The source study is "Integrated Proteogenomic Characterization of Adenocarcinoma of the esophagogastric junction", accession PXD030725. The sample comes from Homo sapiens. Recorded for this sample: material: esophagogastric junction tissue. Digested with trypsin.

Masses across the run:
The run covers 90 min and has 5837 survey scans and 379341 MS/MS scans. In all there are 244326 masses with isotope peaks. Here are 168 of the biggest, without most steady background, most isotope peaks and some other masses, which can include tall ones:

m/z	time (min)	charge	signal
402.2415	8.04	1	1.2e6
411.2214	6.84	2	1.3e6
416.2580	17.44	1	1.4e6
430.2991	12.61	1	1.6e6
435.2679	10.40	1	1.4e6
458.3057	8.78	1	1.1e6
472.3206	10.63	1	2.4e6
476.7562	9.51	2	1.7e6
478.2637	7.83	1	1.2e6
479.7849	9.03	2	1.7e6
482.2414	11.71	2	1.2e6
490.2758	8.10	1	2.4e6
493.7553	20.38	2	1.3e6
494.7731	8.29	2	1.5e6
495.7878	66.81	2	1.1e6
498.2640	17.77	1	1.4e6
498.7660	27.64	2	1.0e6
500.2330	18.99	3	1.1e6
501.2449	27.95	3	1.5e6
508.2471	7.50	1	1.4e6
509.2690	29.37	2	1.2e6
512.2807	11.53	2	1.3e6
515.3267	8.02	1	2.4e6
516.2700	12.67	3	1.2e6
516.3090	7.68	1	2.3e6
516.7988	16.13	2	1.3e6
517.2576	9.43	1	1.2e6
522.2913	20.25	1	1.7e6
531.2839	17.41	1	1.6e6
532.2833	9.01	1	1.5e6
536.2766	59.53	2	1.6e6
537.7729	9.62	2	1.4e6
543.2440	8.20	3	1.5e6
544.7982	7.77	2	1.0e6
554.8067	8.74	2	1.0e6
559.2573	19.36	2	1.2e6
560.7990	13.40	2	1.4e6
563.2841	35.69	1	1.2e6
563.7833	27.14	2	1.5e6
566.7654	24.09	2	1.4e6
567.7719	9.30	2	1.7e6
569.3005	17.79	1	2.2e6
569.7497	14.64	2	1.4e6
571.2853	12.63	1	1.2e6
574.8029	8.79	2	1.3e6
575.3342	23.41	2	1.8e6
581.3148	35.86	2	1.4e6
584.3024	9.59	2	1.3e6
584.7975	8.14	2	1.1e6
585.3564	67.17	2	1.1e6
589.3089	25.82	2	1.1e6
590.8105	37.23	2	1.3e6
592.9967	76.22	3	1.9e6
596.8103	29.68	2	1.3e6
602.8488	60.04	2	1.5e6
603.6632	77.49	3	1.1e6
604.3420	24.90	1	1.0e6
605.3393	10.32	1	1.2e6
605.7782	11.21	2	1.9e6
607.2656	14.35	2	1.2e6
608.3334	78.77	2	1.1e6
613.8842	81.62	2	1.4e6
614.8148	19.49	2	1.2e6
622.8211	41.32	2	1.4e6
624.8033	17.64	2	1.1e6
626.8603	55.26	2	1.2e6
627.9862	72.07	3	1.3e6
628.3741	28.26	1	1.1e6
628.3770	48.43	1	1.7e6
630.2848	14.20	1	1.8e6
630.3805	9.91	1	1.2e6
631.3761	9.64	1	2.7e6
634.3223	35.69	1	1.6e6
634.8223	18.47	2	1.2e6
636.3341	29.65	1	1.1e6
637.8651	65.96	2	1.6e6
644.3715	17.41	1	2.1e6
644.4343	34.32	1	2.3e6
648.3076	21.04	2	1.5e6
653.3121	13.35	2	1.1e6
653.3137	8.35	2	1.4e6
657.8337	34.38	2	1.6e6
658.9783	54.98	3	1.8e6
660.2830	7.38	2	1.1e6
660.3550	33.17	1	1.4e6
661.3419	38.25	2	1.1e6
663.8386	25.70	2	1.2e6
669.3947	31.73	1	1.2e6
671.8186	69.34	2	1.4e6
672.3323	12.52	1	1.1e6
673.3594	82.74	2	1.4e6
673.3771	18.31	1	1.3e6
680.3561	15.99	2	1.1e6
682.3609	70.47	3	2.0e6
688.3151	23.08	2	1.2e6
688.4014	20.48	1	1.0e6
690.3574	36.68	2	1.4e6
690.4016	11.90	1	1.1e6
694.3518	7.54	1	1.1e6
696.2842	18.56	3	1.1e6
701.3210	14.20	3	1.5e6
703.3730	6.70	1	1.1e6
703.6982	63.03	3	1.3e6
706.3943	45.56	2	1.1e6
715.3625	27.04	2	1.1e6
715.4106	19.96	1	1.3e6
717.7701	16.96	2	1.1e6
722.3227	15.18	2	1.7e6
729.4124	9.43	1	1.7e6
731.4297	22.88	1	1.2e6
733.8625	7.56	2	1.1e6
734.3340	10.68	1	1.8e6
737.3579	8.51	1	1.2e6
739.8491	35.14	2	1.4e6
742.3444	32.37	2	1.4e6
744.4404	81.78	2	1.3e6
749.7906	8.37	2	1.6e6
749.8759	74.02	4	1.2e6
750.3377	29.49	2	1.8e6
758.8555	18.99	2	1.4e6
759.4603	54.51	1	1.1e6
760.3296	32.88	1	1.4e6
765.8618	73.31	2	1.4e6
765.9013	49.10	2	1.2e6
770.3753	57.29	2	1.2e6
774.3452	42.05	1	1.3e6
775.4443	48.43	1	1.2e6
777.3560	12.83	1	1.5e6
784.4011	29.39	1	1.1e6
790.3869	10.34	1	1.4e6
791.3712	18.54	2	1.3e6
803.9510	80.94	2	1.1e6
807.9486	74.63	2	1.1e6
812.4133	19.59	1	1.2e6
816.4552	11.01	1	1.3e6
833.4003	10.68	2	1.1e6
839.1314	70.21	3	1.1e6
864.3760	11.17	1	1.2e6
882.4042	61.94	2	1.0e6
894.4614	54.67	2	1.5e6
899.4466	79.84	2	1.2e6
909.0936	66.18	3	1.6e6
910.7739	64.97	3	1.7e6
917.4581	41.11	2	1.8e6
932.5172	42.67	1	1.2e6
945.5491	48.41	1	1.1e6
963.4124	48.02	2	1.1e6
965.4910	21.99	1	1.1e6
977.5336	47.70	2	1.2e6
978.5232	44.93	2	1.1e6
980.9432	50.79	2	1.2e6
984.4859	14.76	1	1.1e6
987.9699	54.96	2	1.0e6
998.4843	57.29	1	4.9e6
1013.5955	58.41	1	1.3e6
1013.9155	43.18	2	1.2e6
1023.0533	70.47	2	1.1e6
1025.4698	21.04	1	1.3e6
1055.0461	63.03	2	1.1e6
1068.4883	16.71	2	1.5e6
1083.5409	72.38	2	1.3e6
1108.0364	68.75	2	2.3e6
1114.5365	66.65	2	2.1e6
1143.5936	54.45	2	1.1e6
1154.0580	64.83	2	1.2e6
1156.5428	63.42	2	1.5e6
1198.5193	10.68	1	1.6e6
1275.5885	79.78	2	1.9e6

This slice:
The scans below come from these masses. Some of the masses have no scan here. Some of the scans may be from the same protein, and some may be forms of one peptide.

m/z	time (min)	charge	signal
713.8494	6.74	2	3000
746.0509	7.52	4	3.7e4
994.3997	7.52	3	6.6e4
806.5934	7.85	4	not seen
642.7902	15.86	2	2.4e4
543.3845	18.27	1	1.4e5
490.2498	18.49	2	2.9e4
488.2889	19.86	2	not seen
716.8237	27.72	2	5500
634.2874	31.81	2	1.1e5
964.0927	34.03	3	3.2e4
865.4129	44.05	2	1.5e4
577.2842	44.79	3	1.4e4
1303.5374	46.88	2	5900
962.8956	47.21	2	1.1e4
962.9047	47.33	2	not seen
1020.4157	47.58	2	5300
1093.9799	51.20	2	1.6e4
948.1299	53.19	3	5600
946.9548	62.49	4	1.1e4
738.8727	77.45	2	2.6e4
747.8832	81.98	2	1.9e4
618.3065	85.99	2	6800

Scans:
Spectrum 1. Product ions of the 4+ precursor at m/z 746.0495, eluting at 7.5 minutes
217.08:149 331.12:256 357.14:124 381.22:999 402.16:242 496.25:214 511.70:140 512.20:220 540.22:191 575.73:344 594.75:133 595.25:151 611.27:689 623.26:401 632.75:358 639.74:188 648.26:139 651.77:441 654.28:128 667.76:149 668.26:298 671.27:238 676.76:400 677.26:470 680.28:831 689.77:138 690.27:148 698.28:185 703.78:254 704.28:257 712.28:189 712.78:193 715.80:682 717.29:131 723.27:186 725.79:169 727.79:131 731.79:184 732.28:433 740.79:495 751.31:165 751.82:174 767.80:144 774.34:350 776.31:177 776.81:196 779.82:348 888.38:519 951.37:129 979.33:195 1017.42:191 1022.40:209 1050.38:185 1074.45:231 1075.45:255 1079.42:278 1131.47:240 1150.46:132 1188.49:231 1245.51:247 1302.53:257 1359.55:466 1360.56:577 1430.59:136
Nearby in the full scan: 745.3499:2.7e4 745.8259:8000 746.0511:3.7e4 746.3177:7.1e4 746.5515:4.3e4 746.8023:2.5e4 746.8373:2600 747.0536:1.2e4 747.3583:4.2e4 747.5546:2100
Fragment matches:
381.22,y3
496.25,y4
611.27,y5
774.34,y6
888.38,y7
1017.42,y8
1074.45,y9
1131.47,y10
1188.49,y11
594.75,y11^2
1245.51,y12
623.26,y12^2
1302.53,y13
651.77,y13^2
1359.55,y14
680.28,y14^2
1430.59,y15
715.80,y15^2
751.31,y16^2
779.82,y17^2
217.08,b2
331.12,b3
402.16,b4
648.26,b16^2
676.76,b17^2
712.28,b18^2
740.79,b19^2
776.31,b20^2
671.27,y14-H2O^2
1050.38,b12-NH3
639.74,b16-NH3^2
667.76,b17-H2O^2
703.78,b18-NH3^2
731.79,b19-H2O^2
732.28,b19-NH3^2
767.80,b20-NH3^2
595.25,y11^2 13C
677.26,b17^2 13C
704.28,b18-NH3^2 13C
712.78,b18^2 13C
751.82,y16^2 13C
776.81,b20^2 13C
1075.45,y9 13C
1360.56,y14 13C
Candidate sequences:
1. TDNAGDQHGGGGGGGGGAGAAGGGGGGENYDDPHK	very high, 99%

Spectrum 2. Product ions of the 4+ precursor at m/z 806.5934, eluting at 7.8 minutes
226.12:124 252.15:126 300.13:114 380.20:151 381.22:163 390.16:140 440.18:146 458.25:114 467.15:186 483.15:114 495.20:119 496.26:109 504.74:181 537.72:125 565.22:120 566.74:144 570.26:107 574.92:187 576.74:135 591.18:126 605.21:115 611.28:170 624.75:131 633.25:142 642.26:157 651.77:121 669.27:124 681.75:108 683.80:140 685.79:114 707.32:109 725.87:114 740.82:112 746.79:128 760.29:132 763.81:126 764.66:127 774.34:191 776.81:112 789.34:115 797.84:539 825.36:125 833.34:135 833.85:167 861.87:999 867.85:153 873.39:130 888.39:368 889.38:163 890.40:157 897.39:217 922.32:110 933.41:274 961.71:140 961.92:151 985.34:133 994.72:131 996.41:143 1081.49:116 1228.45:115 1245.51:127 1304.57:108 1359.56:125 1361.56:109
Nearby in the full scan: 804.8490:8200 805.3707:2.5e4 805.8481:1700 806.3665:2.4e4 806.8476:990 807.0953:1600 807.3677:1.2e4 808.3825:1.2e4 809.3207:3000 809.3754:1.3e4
Against scan 1, the neutral mass is about 242.18 Da heavier. Recurring here: that scan's y3, y4, y5, y6, y7, y12, y13^2 and y14. Moved by the same mass, divided by the ion's charge: scan 1's b17^2 to 797.84 (b19^2 here), b19^2 to 861.87 (b21^2 here), b20^2 to 897.39 (b22^2 here).
Fragment matches:
381.22,y3
496.26,y4
611.28,y5
774.34,y6
888.39,y7
1245.51,y12
651.77,y13^2
1359.56,y14
994.72,y35^3
458.25,b4
1081.49,b10
683.80,b15^2
740.82,b17^2
797.84,b19^2
861.87,b21^2
574.92,b21^3
897.39,b22^2
789.34,b19-NH3^2
Candidate sequences:
1. LKTDN(deam)AGDQHGGGGGGGGGAGAAGGGGGGENYDDPHK	low, 60%
2. LKTDNAGDQ(deam)HGGGGGGGGGAGAAGGGGGGENYDDPHK	very low, 20%
Positional isomers that this scan does not fully resolve.

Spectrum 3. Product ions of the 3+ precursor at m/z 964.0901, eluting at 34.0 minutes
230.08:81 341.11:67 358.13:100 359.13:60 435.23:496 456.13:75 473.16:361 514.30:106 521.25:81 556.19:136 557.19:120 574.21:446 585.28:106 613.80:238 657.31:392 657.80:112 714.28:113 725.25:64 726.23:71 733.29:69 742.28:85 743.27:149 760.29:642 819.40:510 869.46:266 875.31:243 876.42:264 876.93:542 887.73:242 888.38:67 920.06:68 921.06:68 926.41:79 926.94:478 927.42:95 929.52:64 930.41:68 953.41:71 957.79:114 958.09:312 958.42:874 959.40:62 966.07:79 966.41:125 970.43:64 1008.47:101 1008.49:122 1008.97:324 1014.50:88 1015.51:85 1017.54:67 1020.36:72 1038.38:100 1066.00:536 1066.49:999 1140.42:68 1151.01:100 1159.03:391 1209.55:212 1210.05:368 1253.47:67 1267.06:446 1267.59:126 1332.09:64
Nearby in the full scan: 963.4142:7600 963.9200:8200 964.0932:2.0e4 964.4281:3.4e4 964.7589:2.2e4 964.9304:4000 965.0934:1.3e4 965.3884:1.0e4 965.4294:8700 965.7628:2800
Fragment matches:
514.30,y4
869.46,y8
435.23,y8^2
521.25,y10^2
585.28,y11^2
613.80,y12^2
657.31,y13^2
819.40,y16^2
876.42,y17^2
926.94,y18^2
1008.49,y19^2
1066.00,y20^2
1159.03,y21^2
1209.55,y22^2
1267.06,y23^2
887.73,y24^3
230.08,b2
358.13,b3
473.16,b4
574.21,b5
760.29,b6
875.31,b7
1038.38,b8
1253.47,b10
341.11,b3-NH3
456.13,b4-NH3
556.19,b5-H2O
557.19,b5-NH3
742.28,b6-H2O
743.27,b6-NH3
1020.36,b8-H2O
958.09,prec-H2O^3
958.42,prec-NH3^3
876.93,y17^2 13C
1066.49,y20^2 13C
1210.05,y22^2 13C
Candidate sequences:
1. NDQDTWDYTNPNLSGQGDPGSNPNKR	very high, 99%

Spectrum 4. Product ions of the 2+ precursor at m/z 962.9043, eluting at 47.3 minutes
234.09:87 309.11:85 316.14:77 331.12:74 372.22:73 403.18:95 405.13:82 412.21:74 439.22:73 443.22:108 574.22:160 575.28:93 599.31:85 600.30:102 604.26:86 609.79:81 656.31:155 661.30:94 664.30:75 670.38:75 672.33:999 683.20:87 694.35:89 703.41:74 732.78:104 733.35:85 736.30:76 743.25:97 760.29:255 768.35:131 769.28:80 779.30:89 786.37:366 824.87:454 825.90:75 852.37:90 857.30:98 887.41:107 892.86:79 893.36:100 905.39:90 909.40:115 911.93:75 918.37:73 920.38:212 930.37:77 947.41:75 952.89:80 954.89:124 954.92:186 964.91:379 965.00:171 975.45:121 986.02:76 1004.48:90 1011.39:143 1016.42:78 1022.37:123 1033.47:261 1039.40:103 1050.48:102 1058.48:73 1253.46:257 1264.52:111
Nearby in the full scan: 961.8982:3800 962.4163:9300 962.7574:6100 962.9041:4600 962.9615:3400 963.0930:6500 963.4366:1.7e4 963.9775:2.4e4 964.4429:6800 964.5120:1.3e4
Against scan 3, the neutral mass is about 965.45 Da lighter. The peaks in common include scan 3's b5, b6 and b10.
Fragment matches:
575.28,y6
672.33,y7
786.37,y8
887.41,y9
1050.48,y10
574.22,b5
760.29,b6
1253.46,b10
331.12,y4-NH3
443.22,y5-H2O
768.35,y8-H2O
1033.47,y10-NH3
743.25,b6-NH3
857.30,b7-H2O
Candidate sequences:
1. NDQDTWDYTNPNLSGQG	high, 90%

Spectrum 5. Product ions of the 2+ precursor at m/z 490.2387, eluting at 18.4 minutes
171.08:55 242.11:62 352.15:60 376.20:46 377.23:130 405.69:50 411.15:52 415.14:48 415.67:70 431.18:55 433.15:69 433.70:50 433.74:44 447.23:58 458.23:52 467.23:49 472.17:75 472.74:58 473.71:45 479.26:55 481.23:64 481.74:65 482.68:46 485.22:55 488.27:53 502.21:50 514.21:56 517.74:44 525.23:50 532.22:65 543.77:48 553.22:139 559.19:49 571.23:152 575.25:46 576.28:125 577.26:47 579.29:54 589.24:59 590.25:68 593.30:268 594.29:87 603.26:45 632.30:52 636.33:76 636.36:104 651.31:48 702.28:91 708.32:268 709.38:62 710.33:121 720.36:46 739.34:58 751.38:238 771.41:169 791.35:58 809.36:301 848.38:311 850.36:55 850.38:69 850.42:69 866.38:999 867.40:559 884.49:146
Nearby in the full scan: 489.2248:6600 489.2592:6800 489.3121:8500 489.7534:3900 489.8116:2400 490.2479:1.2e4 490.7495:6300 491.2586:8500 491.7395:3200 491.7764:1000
Fragment matches:
377.23,y3
593.30,y5
708.32,y6
809.36,y7
866.38,y8
433.70,y8^2
502.21,b5
603.26,b6
576.28,y5-NH3
791.35,y7-H2O
848.38,y8-H2O
481.23,prec-H2O^2
481.74,prec-NH3^2
433.15,int. TDDT
Candidate sequences:
1. LGTDDTVMK	very high, 99%

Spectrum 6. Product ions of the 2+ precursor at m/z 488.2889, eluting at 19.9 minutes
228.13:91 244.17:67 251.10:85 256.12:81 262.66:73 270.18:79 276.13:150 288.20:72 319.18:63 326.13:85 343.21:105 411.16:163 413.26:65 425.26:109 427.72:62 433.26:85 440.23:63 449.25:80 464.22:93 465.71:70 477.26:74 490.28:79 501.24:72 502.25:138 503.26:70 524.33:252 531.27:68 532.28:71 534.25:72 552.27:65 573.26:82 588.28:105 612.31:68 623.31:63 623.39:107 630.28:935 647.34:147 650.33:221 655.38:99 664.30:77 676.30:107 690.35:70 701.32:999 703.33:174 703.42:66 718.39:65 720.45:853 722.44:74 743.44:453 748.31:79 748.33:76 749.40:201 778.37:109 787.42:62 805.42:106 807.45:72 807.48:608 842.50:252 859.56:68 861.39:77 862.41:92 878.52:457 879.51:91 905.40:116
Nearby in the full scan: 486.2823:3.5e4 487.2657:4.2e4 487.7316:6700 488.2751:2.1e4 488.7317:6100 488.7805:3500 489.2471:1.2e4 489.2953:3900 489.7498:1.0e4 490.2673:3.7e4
Fragment matches:
288.20,y2
425.26,y3
524.33,y4
262.66,y4^2
623.39,y5
720.45,y6
807.48,y7
878.52,y8
256.12,b3
703.42,y6-NH3
228.13,a3
Candidate sequences:
1. PASPVVHIR	very high, 99%

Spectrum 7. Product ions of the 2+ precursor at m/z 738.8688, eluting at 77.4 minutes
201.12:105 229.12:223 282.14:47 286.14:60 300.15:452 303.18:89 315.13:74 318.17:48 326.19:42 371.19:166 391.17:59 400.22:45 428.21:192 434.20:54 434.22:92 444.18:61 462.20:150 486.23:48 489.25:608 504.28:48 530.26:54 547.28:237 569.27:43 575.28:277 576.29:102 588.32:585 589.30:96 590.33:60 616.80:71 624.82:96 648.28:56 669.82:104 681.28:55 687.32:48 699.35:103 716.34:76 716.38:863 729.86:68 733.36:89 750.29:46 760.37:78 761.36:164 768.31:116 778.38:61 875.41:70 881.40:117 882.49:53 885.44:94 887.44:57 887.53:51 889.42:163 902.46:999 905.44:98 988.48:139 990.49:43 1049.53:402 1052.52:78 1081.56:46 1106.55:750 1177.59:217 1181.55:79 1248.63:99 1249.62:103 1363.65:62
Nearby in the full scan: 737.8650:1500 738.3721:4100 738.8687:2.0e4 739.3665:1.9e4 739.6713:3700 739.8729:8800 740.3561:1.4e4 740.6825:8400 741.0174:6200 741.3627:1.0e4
Fragment matches:
303.18,y2
489.25,y3
588.32,y4
716.38,y5
902.46,y6
1049.53,y7
1106.55,y8
1177.59,y9
589.30,y9^2
1248.63,y10
624.82,y10^2
1363.65,y11
229.12,b2
300.15,b3
371.19,b4
428.21,b5
575.28,b6
761.36,b7
889.42,b8
988.48,b9
699.35,y5-NH3
885.44,y6-NH3
282.14,b3-H2O
201.12,a2
400.22,a5
547.28,a6
733.36,a7
729.86,prec-H2O^2
1249.62,y10 13C
Candidate sequences:
1. LDAAGFWQVWQR	very high, 99%

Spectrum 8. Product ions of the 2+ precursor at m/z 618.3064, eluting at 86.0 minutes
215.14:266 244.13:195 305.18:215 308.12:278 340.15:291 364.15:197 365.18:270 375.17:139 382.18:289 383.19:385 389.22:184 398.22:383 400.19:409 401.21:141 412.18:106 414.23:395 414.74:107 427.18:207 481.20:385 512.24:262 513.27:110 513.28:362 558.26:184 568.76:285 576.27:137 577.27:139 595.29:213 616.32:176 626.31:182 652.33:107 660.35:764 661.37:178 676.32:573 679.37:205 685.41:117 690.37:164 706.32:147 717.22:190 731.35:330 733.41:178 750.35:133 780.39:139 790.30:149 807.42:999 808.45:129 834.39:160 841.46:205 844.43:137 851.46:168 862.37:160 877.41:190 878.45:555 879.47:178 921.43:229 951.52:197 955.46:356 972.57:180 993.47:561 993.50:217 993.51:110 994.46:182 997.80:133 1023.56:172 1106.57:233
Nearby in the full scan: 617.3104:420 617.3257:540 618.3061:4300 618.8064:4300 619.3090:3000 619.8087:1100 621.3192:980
Fragment matches:
400.19,y3
513.28,y4
660.35,y5
807.42,y6
878.45,y7
993.50,y8
1106.57,y9
576.27,b5
340.15,b3-H2O
558.26,b5-H2O
955.46,b8-H2O
215.14,a2
398.22,int. FLH
481.20,int. DAFF
Candidate sequences:
1. ELDAFFLHML	very high, 99%

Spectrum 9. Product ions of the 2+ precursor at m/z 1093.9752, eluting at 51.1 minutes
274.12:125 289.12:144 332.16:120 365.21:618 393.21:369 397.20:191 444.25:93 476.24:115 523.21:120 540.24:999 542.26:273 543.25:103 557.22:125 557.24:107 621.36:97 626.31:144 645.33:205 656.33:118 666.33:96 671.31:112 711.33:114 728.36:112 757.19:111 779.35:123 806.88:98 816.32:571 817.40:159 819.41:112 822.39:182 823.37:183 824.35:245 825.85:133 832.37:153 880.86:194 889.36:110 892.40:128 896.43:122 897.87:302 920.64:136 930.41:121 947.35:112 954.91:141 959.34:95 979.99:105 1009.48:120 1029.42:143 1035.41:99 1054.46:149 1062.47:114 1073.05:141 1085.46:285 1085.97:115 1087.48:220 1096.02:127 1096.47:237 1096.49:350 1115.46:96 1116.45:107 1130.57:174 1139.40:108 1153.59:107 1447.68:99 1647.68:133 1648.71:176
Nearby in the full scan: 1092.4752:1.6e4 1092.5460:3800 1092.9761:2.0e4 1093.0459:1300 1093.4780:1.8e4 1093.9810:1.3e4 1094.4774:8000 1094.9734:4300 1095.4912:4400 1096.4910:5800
Fragment matches:
397.20,y3
557.24,y4
816.32,y7
1115.46,y10
1647.68,y15
824.35,y15^2
897.87,y16^2
393.21,b4
540.24,b5
822.39,b8
889.36,y16-NH3^2
1054.46,b10-H2O
1085.46,prec-NH3^2
332.16,int. AIM(ox)
Candidate sequences:
1. (pyro)-QPAIM(ox)PGQSYGLEDGSC(cam)SYK	high, 90%

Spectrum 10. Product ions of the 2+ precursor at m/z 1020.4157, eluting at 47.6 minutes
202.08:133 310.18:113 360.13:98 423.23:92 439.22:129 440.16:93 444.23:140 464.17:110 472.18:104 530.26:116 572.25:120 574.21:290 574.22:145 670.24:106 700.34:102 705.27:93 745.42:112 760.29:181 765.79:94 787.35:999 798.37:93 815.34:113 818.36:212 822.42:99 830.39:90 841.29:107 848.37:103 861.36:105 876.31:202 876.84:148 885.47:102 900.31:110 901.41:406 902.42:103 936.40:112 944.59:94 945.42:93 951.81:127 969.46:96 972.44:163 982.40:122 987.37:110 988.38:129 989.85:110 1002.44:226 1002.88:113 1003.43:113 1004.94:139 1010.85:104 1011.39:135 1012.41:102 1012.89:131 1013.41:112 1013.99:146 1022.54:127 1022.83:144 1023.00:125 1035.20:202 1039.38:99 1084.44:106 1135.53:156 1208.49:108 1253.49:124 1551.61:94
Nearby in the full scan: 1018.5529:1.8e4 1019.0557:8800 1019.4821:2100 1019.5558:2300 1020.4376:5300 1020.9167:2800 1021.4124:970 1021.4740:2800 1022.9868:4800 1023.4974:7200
Against scan 4, the neutral mass is about 115.02 Da heavier. Recurring here: that scan's b5 and b6. Moved by the same mass: that scan's y7 to 787.35 (y8 here), y8 to 901.41 (y9 here), y9 to 1002.44 (y10 here).
Fragment matches:
787.35,y8
901.41,y9
1002.44,y10
574.21,b5
760.29,b6
202.08,a2
439.22,int. NPNL
Candidate sequences:
1. NDQDTWDYTNPNLSGQGD	moderate, 65%

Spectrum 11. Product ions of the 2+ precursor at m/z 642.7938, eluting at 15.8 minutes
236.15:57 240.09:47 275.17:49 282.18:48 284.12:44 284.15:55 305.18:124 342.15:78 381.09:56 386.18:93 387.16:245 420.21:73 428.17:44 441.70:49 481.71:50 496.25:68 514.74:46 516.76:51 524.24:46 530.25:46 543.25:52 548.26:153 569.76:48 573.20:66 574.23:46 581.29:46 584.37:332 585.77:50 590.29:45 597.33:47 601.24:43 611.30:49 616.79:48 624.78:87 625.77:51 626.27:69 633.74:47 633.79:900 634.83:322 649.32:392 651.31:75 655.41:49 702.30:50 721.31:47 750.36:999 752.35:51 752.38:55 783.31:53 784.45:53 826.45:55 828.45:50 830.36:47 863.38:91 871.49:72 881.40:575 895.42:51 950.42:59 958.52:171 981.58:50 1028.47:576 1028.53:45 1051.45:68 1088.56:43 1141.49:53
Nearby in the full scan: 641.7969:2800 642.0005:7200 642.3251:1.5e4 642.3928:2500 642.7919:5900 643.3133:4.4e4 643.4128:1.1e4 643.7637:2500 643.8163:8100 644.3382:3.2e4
Fragment matches:
305.18,y3
420.21,y4
548.26,y5
649.32,y6
750.36,y7
881.40,y8
1028.47,y9
514.74,y9^2
1051.45,b9
569.76,y10-H2O^2
386.18,b3-H2O
387.16,b3-NH3
633.79,prec-H2O^2
Candidate sequences:
1. QQFMTTQDASK	very high, 99%

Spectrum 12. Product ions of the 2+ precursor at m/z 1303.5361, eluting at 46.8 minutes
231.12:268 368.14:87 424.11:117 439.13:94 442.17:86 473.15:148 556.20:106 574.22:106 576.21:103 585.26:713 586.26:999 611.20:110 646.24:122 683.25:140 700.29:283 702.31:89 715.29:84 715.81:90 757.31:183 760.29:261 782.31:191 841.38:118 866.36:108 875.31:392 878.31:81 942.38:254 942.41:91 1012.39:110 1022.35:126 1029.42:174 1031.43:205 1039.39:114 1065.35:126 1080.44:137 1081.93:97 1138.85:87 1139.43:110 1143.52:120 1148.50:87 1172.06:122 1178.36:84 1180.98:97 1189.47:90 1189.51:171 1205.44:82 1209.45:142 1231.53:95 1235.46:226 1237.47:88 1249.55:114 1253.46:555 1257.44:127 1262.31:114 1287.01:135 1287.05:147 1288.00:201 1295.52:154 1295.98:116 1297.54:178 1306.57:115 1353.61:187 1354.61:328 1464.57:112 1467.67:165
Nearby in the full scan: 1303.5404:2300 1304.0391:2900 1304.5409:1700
Against scan 3, the neutral mass is about 284.19 Da lighter. Shared peaks include scan 3's b5, b6, b7 and b10. Shifted by that mass: scan 3's y8 to 585.26 (y6 here).
Fragment matches:
585.26,y6
700.29,y7
757.31,y8
942.38,y10
1029.42,y11
1353.61,y14
1467.67,y15
574.22,b5
760.29,b6
875.31,b7
1139.43,b9
1253.46,b10
1464.57,b12
683.25,y7-NH3
1012.39,y11-NH3
556.20,b5-H2O
1235.46,b10-H2O
Candidate sequences:
1. NDQDTWDYTNPNLSGQGDPGSNPN	high, 90%

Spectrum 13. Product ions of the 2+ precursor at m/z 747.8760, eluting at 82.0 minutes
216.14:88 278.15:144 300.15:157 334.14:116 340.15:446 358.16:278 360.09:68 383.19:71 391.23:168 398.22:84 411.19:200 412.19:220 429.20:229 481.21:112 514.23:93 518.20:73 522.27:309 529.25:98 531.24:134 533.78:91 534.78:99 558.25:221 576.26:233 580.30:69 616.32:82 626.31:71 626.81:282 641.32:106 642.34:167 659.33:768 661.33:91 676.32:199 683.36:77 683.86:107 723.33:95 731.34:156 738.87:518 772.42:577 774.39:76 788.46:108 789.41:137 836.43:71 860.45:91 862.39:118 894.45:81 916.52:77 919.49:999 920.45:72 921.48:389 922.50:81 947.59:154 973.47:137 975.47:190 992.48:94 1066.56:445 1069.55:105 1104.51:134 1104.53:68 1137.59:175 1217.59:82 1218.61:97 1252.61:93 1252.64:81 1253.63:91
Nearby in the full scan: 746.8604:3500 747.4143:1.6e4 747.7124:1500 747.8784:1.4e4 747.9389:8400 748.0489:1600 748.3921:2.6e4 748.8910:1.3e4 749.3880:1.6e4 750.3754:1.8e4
Relative to scan 8, the neutral mass is about 259.14 Da heavier. The peaks in common include scan 8's b5. Shifted by that mass: that scan's y3 to 659.33 (y5 here), y4 to 772.42 (y6 here), y5 to 919.49 (y7 here), y6 to 1066.56 (y8 here), y7 to 1137.59 (y9 here).
Fragment matches:
278.15,y2
391.23,y3
522.27,y4
659.33,y5
772.42,y6
919.49,y7
1066.56,y8
533.78,y8^2
1137.59,y9
1252.61,y10
626.81,y10^2
683.36,y11^2
358.16,b3
429.20,b4
576.26,b5
723.33,b6
836.43,b7
973.47,b8
1104.53,b9
1217.59,b10
340.15,b3-H2O
411.19,b4-H2O
558.25,b5-H2O
738.87,prec-H2O^2
300.15,int. LDA
334.14,int. DAF
398.22,int. FLH
481.21,int. DAFF
529.25,int. FLHM
1218.61,b10 13C
Candidate sequences:
1. ELDAFFLHMLMK	very high, 99%

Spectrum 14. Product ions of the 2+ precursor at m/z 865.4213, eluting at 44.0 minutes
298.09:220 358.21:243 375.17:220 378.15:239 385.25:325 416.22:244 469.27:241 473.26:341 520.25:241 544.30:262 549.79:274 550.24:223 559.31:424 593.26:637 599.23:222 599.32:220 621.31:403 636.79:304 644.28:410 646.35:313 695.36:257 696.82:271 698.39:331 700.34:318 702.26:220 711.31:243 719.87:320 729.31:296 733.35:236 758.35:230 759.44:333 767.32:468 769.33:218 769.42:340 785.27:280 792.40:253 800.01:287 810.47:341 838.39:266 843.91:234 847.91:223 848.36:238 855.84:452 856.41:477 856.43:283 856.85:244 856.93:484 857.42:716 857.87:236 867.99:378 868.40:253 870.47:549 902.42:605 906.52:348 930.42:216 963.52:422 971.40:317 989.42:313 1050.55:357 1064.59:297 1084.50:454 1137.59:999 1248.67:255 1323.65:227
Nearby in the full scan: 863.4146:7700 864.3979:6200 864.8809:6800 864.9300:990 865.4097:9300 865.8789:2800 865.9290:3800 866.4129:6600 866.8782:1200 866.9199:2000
Fragment matches:
559.31,y5
646.35,y6
759.44,y7
906.52,y8
963.52,y9
1050.55,y10
1137.59,y11
1323.65,y13
593.26,b5
767.32,b7
971.40,b9
1084.50,b10
473.26,y9-H2O^2
856.41,prec-H2O^2
856.93,prec-NH3^2
857.42,prec-NH3^2 13C
Candidate sequences:
1. KYDADSSGFISAAELR	very high, 99%

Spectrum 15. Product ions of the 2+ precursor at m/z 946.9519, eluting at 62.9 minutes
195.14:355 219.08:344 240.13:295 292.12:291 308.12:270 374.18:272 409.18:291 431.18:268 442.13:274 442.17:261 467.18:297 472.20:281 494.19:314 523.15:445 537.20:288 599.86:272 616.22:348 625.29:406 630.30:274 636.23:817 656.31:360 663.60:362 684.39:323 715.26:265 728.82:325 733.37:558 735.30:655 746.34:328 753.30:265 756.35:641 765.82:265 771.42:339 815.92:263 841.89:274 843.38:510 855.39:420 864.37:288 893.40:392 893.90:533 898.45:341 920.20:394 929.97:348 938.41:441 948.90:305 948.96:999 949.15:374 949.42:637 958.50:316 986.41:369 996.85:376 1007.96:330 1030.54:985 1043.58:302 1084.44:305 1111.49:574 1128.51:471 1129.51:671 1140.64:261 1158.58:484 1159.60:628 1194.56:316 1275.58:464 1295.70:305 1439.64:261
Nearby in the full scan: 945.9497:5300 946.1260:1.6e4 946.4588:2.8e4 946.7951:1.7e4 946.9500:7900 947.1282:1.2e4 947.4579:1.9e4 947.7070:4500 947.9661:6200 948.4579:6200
Fragment matches:
733.37,y7
1030.54,y10
1158.58,y11
523.15,b4
636.23,b5
735.30,b6
219.08,a2
Candidate sequences:
1. DMM(ox)ELVQPSISGVDLDK	low, 45%
2. DM(ox)MELVQPSISGVDLDK	low, 40%
Positional isomers that this scan does not fully resolve.

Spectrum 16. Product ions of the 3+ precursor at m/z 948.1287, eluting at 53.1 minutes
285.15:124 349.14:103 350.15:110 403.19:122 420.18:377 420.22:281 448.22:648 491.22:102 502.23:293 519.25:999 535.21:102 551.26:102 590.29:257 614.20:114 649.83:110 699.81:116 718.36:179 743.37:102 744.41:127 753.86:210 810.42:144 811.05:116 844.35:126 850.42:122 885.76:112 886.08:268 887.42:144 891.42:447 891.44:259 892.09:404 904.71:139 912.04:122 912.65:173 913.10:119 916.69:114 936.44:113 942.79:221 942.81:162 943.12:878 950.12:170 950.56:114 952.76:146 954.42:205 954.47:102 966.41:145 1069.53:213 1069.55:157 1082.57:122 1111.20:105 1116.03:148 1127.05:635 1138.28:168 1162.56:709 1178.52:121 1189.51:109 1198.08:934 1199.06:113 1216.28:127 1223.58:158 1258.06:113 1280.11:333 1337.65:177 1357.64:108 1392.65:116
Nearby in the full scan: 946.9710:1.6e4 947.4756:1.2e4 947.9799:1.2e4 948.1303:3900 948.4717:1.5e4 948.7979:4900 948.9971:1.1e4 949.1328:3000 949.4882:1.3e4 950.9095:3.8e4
Fragment matches:
718.36,y13^2
753.86,y14^2
810.42,y15^2
1069.53,y19^2
1127.05,y20^2
1162.56,y21^2
1198.08,y22^2
891.42,y24^3
285.15,b3
448.22,b4
519.25,b5
590.29,b6
1223.58,b11
502.23,b5-NH3
420.22,a4
Candidate sequences:
1. AVNYAADNQIYIAGHPAFVNYSTSQK	high, 90%

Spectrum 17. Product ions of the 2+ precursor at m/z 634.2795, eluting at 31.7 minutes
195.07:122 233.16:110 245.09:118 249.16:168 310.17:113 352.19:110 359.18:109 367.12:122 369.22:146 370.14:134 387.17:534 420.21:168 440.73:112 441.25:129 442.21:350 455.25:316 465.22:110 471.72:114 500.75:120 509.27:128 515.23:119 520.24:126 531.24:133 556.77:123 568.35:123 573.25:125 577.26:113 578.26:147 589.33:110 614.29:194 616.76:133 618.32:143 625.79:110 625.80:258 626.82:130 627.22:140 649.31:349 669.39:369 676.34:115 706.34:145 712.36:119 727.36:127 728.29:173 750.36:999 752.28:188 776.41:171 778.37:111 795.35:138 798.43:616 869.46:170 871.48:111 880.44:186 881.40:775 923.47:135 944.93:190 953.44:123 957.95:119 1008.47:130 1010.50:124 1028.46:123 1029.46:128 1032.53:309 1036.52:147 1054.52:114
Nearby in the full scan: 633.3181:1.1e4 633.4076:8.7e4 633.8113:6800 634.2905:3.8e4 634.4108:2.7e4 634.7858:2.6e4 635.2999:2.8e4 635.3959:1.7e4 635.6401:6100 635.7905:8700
Compared with scan 11, this peptide measures about 17.03 Da lighter. Recurring here: scan 11's y4, y6, y7, y8 and y9.
Fragment matches:
420.21,y4
649.31,y6
750.36,y7
881.40,y8
1028.46,y9
387.17,b3
531.24,y5-NH3
370.14,b3-NH3
Candidate sequences:
1. (pyro)-QQFMTTQDASK	very high, 99%

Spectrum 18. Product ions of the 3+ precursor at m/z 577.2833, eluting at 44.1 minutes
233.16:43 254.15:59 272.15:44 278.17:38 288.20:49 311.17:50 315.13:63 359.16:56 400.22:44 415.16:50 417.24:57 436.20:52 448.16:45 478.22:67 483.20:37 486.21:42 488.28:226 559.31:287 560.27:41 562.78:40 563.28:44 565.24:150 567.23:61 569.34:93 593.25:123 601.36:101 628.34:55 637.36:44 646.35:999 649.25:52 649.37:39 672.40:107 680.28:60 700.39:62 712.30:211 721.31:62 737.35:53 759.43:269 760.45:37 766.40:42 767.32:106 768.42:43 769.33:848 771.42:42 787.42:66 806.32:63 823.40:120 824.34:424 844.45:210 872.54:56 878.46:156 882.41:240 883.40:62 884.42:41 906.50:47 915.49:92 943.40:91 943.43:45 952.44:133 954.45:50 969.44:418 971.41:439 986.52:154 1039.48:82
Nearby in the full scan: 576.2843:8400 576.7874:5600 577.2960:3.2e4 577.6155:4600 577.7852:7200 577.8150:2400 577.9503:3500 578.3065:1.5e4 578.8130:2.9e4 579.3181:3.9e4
The same neutral mass as scan 14, in a different charge state and at about the same time. Shared peaks include scan 14's b5, b7, b9, y5, y6, y7 and y8.
Fragment matches:
288.20,y2
417.24,y3
488.28,y4
559.31,y5
646.35,y6
759.43,y7
906.50,y8
478.22,b4
593.25,b5
680.28,b6
767.32,b7
824.34,b8
971.41,b9
486.21,b9^2
400.22,y3-NH3
628.34,y6-H2O
806.32,b8-H2O
359.16,int. SAAE
Candidate sequences:
1. KYDADSSGFISAAELR	very high, 99%
Probably co-isolated: ALSIGFETC(cam)R/2 at m/z 577.28, with y3 436.20, y4 565.24, y5 712.30, y6 769.33, y7 882.41, y8 969.44

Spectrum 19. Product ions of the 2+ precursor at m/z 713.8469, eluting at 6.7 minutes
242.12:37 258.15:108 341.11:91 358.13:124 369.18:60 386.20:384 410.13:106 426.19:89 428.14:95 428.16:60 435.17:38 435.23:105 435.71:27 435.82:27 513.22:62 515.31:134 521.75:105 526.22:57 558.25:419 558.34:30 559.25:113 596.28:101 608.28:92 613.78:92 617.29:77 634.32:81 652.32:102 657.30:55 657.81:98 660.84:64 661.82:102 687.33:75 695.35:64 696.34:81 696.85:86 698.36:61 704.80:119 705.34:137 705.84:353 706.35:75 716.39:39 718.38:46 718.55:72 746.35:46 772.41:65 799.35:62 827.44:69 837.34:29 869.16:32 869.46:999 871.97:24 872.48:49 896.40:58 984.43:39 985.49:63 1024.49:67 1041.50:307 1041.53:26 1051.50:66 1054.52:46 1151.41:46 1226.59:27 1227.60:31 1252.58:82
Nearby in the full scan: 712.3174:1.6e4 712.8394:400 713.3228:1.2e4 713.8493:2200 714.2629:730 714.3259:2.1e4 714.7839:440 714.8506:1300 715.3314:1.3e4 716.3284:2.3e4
Fragment matches:
772.41,y7
869.46,y8
435.23,y8^2
1041.50,y10
1226.59,y12
258.15,b3
386.20,b4
558.25,b6
799.35,b9
1252.58,b13
698.36,y6-NH3
1024.49,y10-NH3
369.18,b4-NH3
426.19,b5-NH3
705.34,prec-NH3^2
1227.60,y12 13C
Candidate sequences:
1. LSGQGDPGSNPNKR	very high, 99%

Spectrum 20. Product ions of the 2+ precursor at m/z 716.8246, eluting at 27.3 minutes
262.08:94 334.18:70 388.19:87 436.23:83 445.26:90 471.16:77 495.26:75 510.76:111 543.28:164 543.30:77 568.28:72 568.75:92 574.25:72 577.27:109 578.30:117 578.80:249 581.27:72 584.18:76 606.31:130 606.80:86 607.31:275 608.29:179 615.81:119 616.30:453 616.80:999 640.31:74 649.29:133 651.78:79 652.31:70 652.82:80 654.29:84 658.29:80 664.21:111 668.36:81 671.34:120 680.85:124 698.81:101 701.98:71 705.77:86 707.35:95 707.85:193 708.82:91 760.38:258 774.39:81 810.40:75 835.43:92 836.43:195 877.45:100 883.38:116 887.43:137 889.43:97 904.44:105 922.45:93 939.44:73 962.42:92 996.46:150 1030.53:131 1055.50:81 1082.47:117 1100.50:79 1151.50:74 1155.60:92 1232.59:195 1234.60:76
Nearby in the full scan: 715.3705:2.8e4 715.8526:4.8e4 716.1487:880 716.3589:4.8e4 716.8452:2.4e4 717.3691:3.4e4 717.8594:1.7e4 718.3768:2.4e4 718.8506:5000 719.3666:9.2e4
Fragment matches: none
Candidate sequences: no confident match

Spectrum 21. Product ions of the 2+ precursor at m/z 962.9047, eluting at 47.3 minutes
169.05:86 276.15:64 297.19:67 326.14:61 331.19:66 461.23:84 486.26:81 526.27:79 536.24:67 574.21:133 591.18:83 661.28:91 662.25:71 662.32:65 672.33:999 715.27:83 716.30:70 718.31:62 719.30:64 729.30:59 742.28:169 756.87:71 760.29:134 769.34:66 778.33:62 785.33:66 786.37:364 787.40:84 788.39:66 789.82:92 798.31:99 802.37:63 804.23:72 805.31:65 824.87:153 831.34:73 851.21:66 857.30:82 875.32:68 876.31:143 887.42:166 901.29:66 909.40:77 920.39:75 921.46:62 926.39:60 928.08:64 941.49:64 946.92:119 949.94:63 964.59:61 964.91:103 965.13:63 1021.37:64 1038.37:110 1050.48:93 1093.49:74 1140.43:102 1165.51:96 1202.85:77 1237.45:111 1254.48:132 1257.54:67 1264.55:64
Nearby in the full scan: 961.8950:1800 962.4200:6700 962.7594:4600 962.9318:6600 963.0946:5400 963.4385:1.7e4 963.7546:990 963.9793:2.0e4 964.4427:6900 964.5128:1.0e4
Same precursor as scan 4 and at about the same time. Recurring here: scan 4's b5, b6, y7, y8, y9 and y10.
Fragment matches:
461.23,y5
672.33,y7
786.37,y8
887.42,y9
1050.48,y10
1165.51,y11
574.21,b5
760.29,b6
875.32,b7
1038.37,b8
769.34,y8-NH3
742.28,b6-H2O
857.30,b7-H2O
1021.37,b8-NH3
326.14,int. NPN
Candidate sequences:
1. NDQDTWDYTNPNLSGQG	high, 90%

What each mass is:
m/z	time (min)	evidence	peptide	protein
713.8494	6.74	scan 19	LSGQGDPGSNPNKR	HNRNPL
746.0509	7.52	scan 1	TDNAGDQHGGGGGGGGGAGAAGGGGGGENYDDPHK	HNRNPL
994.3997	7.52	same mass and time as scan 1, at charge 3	TDNAGDQHGGGGGGGGGAGAAGGGGGGENYDDPHK	HNRNPL
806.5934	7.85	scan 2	LKTDN(deam)AGDQHGGGGGGGGGAGAAGGGGGGENYDDPHK (uncertain)	HNRNPL, if the peptide is right
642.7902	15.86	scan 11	QQFMTTQDASK	SCGN
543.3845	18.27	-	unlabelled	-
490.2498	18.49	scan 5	LGTDDTVMK	SCGN
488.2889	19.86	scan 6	PASPVVHIR	HNRNPL
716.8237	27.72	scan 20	unlabelled	-
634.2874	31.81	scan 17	(pyro)-QQFMTTQDASK	SCGN
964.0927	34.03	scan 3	NDQDTWDYTNPNLSGQGDPGSNPNKR	HNRNPL
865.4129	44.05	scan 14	KYDADSSGFISAAELR	SCGN
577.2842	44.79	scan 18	KYDADSSGFISAAELR	SCGN
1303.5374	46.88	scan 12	NDQDTWDYTNPNLSGQGDPGSNPN	HNRNPL
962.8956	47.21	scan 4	NDQDTWDYTNPNLSGQG	HNRNPL
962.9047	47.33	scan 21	NDQDTWDYTNPNLSGQG	HNRNPL
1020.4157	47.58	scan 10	NDQDTWDYTNPNLSGQGD (uncertain)	HNRNPL, if the peptide is right
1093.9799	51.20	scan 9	(pyro)-QPAIM(ox)PGQSYGLEDGSC(cam)SYK	HNRNPL
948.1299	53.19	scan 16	AVNYAADNQIYIAGHPAFVNYSTSQK	HNRNPL
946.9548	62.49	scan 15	DMM(ox)ELVQPSISGVDLDK (site uncertain)	SCGN
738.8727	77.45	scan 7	LDAAGFWQVWQR	SCGN
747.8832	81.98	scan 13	ELDAFFLHMLMK	SCGN
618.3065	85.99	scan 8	ELDAFFLHML	SCGN

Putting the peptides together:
- Scans 1, 3, 4, 6, 9, 12, 16, 19 and 21: 8 peptides of Heterogeneous nuclear ribonucleoprotein L (HNRNPL, P14866). These scans cover residues 63-97, 99-107, 153-178, 278-303 and 456-475 of its 589 residues. Scans 2 and 10 may belong here too.
- Scans 5, 7, 8, 11, 13, 14, 15, 17 and 18: 7 peptides of Secretagogin (SCGN, O76038). These scans cover residues 12-23, 36-56, 64-74, 116-131 and 228-244 of its 276 residues.